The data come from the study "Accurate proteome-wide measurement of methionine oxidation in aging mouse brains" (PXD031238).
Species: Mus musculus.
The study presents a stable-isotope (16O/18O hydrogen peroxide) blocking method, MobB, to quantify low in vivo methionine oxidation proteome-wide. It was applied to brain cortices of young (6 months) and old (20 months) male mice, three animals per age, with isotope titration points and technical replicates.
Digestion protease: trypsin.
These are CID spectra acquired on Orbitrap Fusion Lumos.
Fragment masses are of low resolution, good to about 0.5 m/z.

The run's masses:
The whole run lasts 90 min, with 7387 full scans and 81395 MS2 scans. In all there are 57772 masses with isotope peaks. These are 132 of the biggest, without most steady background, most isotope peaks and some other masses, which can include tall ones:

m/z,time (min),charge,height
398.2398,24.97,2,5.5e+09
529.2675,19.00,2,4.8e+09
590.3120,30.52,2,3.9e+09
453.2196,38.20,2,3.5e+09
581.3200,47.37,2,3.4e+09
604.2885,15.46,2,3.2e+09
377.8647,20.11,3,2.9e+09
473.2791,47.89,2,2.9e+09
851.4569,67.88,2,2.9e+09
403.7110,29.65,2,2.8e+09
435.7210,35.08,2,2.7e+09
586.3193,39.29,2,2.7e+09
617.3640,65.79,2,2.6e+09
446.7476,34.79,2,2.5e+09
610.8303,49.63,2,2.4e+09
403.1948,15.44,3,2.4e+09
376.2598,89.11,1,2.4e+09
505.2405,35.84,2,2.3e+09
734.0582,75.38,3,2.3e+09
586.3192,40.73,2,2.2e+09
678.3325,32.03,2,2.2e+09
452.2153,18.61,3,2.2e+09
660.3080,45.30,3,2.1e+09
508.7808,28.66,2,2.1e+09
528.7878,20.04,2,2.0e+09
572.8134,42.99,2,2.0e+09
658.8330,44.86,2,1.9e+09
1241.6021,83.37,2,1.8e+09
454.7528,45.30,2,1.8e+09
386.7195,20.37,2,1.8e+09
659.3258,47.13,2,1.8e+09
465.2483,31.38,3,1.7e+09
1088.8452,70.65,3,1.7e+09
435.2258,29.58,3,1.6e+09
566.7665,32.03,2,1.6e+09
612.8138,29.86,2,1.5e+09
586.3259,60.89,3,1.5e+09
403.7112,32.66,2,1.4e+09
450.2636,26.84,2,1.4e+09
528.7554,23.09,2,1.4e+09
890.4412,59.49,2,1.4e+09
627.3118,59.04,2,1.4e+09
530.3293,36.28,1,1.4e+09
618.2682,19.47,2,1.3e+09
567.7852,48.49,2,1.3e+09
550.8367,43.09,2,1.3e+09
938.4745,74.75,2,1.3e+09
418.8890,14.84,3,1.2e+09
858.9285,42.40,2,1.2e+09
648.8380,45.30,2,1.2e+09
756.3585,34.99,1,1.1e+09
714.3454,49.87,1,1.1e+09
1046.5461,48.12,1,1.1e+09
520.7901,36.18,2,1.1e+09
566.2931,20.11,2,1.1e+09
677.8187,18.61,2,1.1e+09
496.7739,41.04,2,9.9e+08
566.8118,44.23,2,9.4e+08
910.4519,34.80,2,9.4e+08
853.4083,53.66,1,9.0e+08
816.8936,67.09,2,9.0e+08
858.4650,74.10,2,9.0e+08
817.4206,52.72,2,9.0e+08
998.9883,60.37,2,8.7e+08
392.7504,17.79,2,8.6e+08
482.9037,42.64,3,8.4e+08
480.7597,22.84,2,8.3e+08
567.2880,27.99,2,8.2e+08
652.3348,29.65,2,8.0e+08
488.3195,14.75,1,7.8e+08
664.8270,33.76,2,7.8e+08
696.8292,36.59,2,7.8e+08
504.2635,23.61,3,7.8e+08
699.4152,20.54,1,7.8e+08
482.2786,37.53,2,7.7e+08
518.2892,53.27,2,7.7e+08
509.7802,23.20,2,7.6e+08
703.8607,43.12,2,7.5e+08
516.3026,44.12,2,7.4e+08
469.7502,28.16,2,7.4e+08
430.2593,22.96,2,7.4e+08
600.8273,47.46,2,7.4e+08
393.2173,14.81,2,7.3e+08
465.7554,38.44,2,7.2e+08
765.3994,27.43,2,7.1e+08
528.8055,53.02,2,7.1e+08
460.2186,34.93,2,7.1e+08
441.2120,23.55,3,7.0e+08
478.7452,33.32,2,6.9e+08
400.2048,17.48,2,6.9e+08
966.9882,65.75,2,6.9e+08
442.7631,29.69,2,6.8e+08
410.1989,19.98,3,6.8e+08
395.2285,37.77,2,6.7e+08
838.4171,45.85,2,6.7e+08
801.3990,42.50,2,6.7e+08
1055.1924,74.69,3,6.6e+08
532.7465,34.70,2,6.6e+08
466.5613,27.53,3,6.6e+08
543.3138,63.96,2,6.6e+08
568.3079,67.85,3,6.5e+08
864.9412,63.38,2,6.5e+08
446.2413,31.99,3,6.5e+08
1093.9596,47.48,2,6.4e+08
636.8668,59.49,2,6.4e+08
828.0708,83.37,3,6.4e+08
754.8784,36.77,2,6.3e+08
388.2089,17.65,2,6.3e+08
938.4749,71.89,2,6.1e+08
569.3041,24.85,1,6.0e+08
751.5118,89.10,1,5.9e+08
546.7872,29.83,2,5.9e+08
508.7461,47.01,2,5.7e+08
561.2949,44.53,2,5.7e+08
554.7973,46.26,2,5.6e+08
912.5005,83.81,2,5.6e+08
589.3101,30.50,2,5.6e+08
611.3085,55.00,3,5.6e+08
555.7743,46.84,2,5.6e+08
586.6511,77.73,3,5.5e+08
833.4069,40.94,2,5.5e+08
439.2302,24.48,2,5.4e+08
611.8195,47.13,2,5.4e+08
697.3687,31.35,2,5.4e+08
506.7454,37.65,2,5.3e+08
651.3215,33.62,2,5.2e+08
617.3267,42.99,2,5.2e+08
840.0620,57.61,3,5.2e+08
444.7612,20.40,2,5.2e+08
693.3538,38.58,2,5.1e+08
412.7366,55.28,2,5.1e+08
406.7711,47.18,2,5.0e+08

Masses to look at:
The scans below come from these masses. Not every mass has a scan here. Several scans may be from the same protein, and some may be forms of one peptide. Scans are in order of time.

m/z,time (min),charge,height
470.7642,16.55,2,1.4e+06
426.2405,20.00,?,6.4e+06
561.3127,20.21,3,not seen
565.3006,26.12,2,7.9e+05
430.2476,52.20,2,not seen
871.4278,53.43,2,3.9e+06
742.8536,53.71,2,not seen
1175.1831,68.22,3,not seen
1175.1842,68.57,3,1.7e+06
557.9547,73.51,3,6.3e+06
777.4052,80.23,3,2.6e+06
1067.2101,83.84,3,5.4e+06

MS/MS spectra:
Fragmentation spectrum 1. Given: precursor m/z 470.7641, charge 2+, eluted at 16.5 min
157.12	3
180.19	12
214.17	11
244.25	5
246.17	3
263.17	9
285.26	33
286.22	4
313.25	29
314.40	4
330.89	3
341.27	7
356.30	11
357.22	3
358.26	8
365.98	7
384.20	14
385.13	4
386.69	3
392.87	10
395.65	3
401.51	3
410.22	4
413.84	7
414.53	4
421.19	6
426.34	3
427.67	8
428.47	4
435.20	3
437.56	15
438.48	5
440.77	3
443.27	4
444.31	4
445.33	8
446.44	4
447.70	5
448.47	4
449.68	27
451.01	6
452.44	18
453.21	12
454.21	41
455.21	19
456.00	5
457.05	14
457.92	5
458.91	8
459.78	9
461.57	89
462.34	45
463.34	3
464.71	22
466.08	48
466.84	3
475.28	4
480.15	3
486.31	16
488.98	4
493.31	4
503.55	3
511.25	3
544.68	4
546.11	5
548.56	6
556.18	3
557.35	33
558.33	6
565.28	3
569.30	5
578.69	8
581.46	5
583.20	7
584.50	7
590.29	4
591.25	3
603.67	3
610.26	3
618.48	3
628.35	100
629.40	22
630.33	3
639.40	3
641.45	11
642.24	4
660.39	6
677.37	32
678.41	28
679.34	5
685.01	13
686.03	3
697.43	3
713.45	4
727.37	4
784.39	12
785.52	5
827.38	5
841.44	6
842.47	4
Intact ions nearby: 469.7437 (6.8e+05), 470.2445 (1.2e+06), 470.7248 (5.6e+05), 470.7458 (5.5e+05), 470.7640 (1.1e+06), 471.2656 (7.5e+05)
Proposed peptide: VGGVAAQNPK (99%)
Source protein: DENN domain containing 4A (Dennd4a, E9Q8V6)
Assignments: 157.12 is b2 | 214.17 is b3 | 244.25 is y2 | 285.26 is a4 | 313.25 is b4 | 356.30 is a5 | 358.26 is y3 | 384.20 is b5 | 385.13 is b5 M+1 | 392.87 is y8 2+ | 461.57 is prec-H2O 2+ | 486.31 is y4 | 557.35 is y5 | 558.33 is y5 M+1 | 565.28 is b7-H2O | 628.35 is y6 | 629.40 is y6 M+1 | 697.43 is b8 | 727.37 is y7 | 784.39 is y8 | 785.52 is y8 M+1 | 841.44 is y9 | 842.47 is y9 M+1

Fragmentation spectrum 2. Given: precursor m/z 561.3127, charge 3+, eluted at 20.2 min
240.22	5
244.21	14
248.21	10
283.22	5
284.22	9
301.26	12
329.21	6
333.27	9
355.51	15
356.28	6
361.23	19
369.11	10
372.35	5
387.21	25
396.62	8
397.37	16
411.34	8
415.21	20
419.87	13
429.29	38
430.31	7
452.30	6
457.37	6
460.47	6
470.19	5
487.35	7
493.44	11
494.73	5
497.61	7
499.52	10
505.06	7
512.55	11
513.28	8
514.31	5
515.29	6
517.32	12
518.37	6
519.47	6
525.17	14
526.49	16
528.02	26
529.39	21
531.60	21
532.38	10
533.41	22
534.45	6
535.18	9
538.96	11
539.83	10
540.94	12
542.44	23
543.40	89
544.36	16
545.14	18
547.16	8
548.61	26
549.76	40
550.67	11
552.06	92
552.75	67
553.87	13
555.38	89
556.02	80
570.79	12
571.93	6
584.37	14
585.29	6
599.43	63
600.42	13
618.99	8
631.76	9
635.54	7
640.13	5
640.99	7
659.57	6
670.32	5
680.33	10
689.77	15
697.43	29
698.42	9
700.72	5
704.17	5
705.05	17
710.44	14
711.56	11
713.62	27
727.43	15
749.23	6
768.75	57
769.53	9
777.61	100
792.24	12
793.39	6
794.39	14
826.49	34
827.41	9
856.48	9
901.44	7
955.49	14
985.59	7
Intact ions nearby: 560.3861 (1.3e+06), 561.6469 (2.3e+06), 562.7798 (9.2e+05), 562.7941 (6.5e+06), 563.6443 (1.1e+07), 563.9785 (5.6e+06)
Proposed peptide: KQQQALEEQGLGKPK (99%)
Source protein: Calmodulin-regulated spectrin-associated protein 1 (Camsap1, A2AHC3)
Assignments: 240.22 is b2-NH3 | 244.21 is y2 | 372.35 is y3 | 411.34 is y4-H2O | 429.29 is y4 | 430.31 is y4 M+1 | 493.44 is y9 2+ | 513.28 is b4 | 533.41 is b9-H2O 2+ | 542.44 is y5 | 549.76 is y10 2+ | 555.38 is prec-H2O 3+ | 570.79 is b10 2+ | 584.37 is b5 | 599.43 is y6 | 600.42 is y6 M+1 | 697.43 is b6 | 698.42 is b6 M+1 | 713.62 is y13 2+ | 727.43 is y7 | 768.75 is b14 2+ | 777.61 is y14 2+ | 826.49 is b7 | 827.41 is b7 M+1 | 856.48 is y8 | 955.49 is b8 | 985.59 is y9

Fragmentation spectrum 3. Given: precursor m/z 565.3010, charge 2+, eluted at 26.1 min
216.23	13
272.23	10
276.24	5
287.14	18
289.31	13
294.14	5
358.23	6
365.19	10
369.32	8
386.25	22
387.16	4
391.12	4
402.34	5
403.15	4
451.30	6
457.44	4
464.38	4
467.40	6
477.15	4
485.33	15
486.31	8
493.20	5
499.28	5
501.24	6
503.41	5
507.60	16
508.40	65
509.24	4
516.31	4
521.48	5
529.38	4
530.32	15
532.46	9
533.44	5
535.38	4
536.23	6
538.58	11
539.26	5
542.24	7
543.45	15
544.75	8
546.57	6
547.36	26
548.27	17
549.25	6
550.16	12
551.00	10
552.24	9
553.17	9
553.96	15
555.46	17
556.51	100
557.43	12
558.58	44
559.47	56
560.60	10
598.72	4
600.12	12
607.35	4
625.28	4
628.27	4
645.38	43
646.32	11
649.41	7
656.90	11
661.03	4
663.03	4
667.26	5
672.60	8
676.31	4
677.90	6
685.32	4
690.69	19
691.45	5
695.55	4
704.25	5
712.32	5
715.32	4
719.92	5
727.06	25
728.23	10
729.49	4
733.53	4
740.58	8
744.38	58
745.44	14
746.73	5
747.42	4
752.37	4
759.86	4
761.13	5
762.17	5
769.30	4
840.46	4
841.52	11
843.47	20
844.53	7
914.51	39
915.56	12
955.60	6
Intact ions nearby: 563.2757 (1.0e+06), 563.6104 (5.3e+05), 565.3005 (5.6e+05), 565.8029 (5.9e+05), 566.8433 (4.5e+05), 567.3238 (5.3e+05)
Proposed peptide: SQAVVDQINR (99%)
Source protein: Folliculin-interacting protein 1 (Fnip1, Q68FD7)
Assignments: 216.23 is b2 | 287.14 is b3 | 289.31 is y2 | 358.23 is a4 | 386.25 is b4 | 387.16 is b4 M+1 | 402.34 is y3 | 485.33 is b5 | 530.32 is y4 | 556.51 is prec-H2O 2+ | 645.38 is y5 | 646.32 is y5 M+1 | 744.38 is y6 | 745.44 is y6 M+1 | 841.52 is b8 | 843.47 is y7 | 844.53 is y7 M+1 | 914.51 is y8 | 915.56 is y8 M+1 | 955.60 is b9

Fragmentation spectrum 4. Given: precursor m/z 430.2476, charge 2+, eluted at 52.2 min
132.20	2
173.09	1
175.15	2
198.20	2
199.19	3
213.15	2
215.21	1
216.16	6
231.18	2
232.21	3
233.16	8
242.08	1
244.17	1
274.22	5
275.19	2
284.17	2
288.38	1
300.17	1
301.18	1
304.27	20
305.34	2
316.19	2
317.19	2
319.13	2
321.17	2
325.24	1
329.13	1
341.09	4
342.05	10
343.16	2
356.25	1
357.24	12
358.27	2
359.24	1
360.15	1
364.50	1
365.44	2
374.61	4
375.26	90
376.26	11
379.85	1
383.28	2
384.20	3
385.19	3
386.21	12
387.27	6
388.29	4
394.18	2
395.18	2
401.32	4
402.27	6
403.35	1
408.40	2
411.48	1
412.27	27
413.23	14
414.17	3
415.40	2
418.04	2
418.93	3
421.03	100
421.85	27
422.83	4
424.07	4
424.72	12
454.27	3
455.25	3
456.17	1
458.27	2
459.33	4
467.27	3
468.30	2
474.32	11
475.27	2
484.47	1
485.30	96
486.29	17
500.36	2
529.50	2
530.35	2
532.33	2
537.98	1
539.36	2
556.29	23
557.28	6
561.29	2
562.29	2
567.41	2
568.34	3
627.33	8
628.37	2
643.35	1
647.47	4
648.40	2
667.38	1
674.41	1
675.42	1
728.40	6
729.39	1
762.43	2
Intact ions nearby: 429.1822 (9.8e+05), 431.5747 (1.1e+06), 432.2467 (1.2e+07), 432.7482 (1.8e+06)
Proposed peptide: SANLVAATL (99%)
Source protein: Hexokinase-1 (Hk1, P17710)
Assignments: 233.16 is y2 | 304.27 is y3 | 357.24 is y4-H2O | 358.27 is y4-H2O M+1 | 375.26 is y4 | 376.26 is y4 M+1 | 386.21 is b4 | 421.03 is prec-H2O 2+ | 467.27 is b5-H2O | 474.32 is y5 | 475.27 is y5 M+1 | 485.30 is b5 | 486.29 is b5 M+1 | 556.29 is b6 | 557.28 is b6 M+1 | 627.33 is b7 | 628.37 is b7 M+1 | 728.40 is b8 | 729.39 is b8 M+1

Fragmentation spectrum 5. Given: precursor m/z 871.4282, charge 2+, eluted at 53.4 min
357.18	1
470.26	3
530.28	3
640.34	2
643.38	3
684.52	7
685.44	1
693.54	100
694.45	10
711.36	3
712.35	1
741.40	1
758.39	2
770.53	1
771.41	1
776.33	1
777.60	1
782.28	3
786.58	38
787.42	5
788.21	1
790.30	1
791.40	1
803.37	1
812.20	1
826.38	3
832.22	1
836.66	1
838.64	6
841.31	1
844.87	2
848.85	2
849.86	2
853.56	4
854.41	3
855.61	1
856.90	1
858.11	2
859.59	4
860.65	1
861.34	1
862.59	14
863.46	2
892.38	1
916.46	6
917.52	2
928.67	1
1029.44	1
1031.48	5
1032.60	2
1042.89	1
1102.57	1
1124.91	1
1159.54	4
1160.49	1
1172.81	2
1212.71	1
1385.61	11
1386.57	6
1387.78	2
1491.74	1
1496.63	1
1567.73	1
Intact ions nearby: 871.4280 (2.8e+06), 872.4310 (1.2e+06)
Proposed peptide: GIWPEGADGTDINAVAR (99%)
Source protein: Isoform 3 of Echinoderm microtubule-associated protein-like 2 (Eml2, Q7TNG5-3) (or a close relative)
Assignments: 530.28 is y5 | 643.38 is y6 | 684.52 is y14-H2O 2+ | 693.54 is y14 2+ | 711.36 is b7 | 712.35 is b7 M+1 | 786.58 is y15 2+ | 826.38 is b8 | 859.59 is y8 | 860.65 is y8 M+1 | 862.59 is prec-H2O 2+ | 916.46 is y9 | 917.52 is y9 M+1 | 1031.48 is y10 | 1032.60 is y10 M+1 | 1159.54 is y12 | 1160.49 is y12 M+1 | 1385.61 is y14 | 1386.57 is y14 M+1 | 1567.73 is b16

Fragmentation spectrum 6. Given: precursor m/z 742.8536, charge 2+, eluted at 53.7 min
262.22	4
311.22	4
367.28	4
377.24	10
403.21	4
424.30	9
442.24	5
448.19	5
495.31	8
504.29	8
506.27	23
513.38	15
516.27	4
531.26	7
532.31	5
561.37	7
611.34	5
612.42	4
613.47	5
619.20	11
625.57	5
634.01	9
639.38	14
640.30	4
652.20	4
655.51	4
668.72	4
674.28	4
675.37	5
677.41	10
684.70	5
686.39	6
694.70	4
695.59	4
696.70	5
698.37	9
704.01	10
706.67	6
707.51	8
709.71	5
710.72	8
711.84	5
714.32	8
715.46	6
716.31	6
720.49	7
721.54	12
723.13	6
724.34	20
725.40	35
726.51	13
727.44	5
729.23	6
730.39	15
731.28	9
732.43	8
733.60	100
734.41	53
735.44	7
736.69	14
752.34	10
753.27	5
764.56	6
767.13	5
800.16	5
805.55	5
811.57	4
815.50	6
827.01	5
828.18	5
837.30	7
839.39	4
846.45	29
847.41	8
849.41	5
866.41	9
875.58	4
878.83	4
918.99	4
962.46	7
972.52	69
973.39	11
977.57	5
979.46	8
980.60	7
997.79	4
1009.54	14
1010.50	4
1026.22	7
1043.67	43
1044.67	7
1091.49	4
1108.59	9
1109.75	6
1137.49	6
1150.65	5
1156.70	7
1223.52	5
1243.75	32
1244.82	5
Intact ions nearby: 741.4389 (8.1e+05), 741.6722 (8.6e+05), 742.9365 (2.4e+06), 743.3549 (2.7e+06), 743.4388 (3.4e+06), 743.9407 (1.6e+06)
Proposed peptide: AFEQYLNLEDSR (99%)
Source protein: TBC1 domain family member 7 (Tbc1d7, Q9D0K0)
Assignments: 262.22 is y2 | 377.24 is y3 | 448.19 is a4 | 506.27 is y4 | 611.34 is a5 | 619.20 is y5 | 634.01 is y10 2+ | 639.38 is b5 | 640.30 is b5 M+1 | 698.37 is y11-H2O 2+ | 752.34 is b6 | 753.27 is b6 M+1 | 846.45 is y7 | 847.41 is y7 M+1 | 849.41 is b7-NH3 | 866.41 is b7 | 962.46 is b8-NH3 | 979.46 is b8 | 1009.54 is y8 | 1010.50 is y8 M+1 | 1091.49 is b9-NH3 | 1108.59 is b9 | 1109.75 is b9 M+1 | 1223.52 is b10

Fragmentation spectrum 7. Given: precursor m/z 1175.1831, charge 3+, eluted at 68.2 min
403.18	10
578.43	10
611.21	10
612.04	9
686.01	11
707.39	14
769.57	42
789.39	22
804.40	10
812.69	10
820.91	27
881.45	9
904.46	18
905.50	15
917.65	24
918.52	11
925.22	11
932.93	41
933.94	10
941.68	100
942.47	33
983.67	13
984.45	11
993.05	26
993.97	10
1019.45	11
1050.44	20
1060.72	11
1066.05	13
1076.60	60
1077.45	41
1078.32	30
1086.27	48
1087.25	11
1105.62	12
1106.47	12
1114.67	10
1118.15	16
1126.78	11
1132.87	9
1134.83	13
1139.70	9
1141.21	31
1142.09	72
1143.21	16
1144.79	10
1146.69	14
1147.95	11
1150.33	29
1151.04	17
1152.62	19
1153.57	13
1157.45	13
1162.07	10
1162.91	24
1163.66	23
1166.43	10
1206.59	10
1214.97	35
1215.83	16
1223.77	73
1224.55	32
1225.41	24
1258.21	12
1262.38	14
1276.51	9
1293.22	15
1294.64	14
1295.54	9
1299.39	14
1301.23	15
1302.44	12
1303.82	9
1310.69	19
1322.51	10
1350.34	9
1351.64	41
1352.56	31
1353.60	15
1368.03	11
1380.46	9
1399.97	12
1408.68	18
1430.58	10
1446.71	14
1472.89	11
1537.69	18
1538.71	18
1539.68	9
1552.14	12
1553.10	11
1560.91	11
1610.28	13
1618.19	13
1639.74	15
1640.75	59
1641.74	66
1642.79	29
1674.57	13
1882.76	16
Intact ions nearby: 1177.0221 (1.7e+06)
Proposed peptide: HIDLVEGDEGRM[Oxidation]C[Carbamidomethyl]IN[Deamidated]TEWGAFGDDGSLEDIR (75%); else HIDLVEGDEGRM[Oxidation]C[Carbamidomethyl]INTEWGAFGDDGSLEDIR via the M+1 peak (15%)
Source protein: Hexokinase-1 (Hk1, P17710)
Assignments under the best match: 403.18 is y3 | 578.43 is b5 | 707.39 is b6 | 769.57 is y14 2+ | 789.39 is y7 | 904.46 is y8 | 941.68 is y17 2+ | 1019.45 is y9 | 1076.60 is y10 | 1077.45 is y10 M+1 | 1142.09 is b20-H2O 2+ | 1151.04 is b20 2+ | 1206.59 is y11-NH3 | 1223.77 is y11 | 1294.64 is y12 | 1295.54 is y12 M+1 | 1310.69 is b23 2+ | 1351.64 is y13 | 1352.56 is y13 M+1 | 1368.03 is b24 2+ | 1537.69 is y14 | 1538.71 is y14 M+1 | 1641.74 is b14 | 1642.79 is b14 M+1 | 1882.76 is y17

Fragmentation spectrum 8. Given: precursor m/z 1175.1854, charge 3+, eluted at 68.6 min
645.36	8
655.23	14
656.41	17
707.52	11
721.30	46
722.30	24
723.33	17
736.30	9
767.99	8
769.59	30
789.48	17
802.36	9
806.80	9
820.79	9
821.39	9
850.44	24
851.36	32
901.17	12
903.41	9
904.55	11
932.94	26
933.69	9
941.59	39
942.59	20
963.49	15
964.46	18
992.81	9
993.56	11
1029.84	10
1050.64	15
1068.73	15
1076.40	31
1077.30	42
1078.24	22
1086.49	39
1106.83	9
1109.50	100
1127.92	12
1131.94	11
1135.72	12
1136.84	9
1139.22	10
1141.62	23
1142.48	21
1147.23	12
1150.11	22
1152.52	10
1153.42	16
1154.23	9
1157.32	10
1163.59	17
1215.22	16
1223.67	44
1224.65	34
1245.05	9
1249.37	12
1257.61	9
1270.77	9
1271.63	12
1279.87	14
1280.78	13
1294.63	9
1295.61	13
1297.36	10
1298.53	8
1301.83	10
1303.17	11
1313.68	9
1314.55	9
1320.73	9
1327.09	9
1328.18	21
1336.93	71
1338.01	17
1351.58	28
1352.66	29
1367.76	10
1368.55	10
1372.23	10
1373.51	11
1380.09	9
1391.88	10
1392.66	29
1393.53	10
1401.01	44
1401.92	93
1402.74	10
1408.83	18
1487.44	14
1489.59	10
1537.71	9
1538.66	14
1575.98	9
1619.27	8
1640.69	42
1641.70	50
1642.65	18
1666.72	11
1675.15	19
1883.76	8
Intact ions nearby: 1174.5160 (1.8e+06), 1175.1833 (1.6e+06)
Proposed peptide: HIDLVEGDEGRM[Oxidation]C[Carbamidomethyl]INTEWGAFGDDGSLEDIR via the M+1 peak (90%); else HIDLVEGDEGRM[Oxidation]C[Carbamidomethyl]IN[Deamidated]TEWGAFGDDGSLEDIR (5%)
Source protein: Hexokinase-1 (Hk1, P17710)
Assignments under the best match: 645.36 is y5 | 707.52 is b6 | 789.48 is y7 | 821.39 is b14 2+ | 904.55 is y8 | 941.59 is y17 2+ | 993.56 is b17 2+ | 1076.40 is y10 | 1086.49 is b18 2+ | 1223.67 is y11 | 1224.65 is y11 M+1 | 1294.63 is y12 | 1351.58 is y13 | 1352.66 is y13 M+1 | 1367.76 is b24 2+ | 1380.09 is y24 2+ | 1408.83 is y25 2+ | 1537.71 is y14 | 1641.70 is b14 | 1642.65 is b14 M+1 | 1666.72 is y15

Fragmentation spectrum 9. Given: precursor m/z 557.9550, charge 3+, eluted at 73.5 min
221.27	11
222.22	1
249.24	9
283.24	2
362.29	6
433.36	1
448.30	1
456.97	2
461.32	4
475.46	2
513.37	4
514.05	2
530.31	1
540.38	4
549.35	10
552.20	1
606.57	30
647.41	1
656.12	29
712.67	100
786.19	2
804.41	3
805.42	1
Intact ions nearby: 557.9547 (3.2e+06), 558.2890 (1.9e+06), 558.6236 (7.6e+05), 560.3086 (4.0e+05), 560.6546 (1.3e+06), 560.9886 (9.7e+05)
Proposed peptide: TFLVWINEEDHLR (99%)
Source protein: Creatine kinase B-type (Ckb, Q04447)
Assignments: 221.27 is a2 | 249.24 is b2 | 362.29 is b3 | 456.97 is y7 2+ | 461.32 is b4 | 513.37 is y8 2+ | 540.38 is y4 | 606.57 is y9 2+ | 647.41 is b5 | 656.12 is y10 2+ | 712.67 is y11 2+ | 786.19 is y12 2+

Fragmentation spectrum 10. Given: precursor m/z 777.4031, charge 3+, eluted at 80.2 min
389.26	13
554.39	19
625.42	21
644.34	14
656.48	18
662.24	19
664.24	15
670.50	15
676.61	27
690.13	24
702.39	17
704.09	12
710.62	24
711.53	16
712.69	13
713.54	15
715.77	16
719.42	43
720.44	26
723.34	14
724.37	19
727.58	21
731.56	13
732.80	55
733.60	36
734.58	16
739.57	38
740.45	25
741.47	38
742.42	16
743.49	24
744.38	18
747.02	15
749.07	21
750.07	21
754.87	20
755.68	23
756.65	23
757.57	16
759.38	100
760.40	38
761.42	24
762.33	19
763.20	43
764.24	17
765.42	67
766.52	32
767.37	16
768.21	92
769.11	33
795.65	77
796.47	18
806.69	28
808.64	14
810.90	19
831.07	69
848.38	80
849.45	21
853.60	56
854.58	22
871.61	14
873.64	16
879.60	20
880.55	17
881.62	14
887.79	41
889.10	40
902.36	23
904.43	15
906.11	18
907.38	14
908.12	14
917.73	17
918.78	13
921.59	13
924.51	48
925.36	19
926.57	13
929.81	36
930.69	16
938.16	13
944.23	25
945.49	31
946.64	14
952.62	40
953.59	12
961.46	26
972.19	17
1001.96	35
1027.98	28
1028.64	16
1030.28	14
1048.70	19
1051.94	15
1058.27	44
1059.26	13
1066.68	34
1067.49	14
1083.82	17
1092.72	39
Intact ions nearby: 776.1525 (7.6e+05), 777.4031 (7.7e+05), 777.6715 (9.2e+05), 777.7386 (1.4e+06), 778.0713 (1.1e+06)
Proposed peptide: VVELLADIVQN[Deamidated]SSLEDSQIEK (75%); else VVELLADIVQ[Deamidated]NSSLEDSQIEK (25%)
Source protein: Cytochrome b-c1 complex subunit 1, mitochondrial (Uqcrc1, Q9CZ13)
Assignments under the best match: 389.26 is y3 | 554.39 is b5 | 625.42 is b6 | 690.13 is y12 2+ | 719.42 is y6 | 739.57 is y13 2+ | 806.69 is b15 2+ | 848.38 is y7 | 849.45 is y7 M+1 | 853.60 is b8 or y15 2+ | 889.10 is y16 2+ | 945.49 is y17 2+ | 952.62 is b9 | 953.59 is b9 M+1 | 961.46 is y8 | 1001.96 is y18 2+ | 1048.70 is y9 | 1066.68 is y19 2+ | 1092.72 is b20 2+

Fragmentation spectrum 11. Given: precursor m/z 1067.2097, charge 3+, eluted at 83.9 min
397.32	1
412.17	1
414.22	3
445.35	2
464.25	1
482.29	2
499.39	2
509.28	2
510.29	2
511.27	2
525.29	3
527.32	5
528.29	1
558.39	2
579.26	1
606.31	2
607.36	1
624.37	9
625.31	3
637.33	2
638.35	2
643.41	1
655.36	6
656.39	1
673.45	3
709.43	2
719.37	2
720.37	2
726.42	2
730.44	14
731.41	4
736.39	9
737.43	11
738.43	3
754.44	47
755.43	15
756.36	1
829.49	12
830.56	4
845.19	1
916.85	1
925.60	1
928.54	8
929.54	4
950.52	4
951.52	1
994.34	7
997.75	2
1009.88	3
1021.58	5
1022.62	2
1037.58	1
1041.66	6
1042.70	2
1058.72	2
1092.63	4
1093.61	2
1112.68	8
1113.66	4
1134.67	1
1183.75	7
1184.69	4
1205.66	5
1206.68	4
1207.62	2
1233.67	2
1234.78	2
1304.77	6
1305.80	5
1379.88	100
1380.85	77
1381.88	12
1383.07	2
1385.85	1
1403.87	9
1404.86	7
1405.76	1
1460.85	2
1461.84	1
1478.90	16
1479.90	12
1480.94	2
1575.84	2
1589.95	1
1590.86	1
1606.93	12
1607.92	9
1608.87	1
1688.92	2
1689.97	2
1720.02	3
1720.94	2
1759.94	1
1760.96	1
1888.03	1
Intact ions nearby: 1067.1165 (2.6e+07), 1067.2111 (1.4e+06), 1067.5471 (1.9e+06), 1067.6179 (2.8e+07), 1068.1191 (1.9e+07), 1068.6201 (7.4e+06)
Proposed peptide: GTVGLSQSSTLEVQMLSVAPTALENLHMER via the M+1 peak (75%); else something unlisted (25%)
Source protein: Gasdermin-A2 (Gsdma2, Q32M21), if the peptide is right
Assignments: 730.44 is b8 | 731.41 is b8 M+1 | 928.54 is y7 | 929.54 is y7 M+1 | 1041.66 is y8 | 1042.70 is y8 M+1 | 1112.68 is y9 | 1113.66 is y9 M+1

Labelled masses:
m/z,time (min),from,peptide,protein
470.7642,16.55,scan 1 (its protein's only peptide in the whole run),VGGVAAQNPK,Dennd4a (rests on one peptide)
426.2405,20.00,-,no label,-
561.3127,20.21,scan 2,KQQQALEEQGLGKPK,Camsap1
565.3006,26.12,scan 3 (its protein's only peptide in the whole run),SQAVVDQINR,Fnip1 (rests on one peptide)
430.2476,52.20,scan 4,SANLVAATL,Hk1
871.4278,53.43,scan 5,GIWPEGADGTDINAVAR,Eml2 (or a close relative)
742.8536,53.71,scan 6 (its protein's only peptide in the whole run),AFEQYLNLEDSR,Tbc1d7 (rests on one peptide)
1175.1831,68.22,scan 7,HIDLVEGDEGRM[Oxidation]C[Carbamidomethyl]IN[Deamidated]TEWGAFGDDGSLEDIR (uncertain),Hk1
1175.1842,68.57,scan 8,HIDLVEGDEGRM[Oxidation]C[Carbamidomethyl]INTEWGAFGDDGSLEDIR via the M+1 peak,Hk1
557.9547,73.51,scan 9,TFLVWINEEDHLR,Ckb
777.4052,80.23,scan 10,VVELLADIVQN[Deamidated]SSLEDSQIEK (site uncertain),Uqcrc1
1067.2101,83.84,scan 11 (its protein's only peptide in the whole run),GTVGLSQSSTLEVQMLSVAPTALENLHMER via the M+1 peak (uncertain),"Gsdma2, if the peptide is right (rests on one peptide)"

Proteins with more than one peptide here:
- Scans 4, 7 and 8: 2 peptides of Hexokinase-1 (Hk1, P17710). These scans cover residues 300-330 and 438-446 of its 974 residues.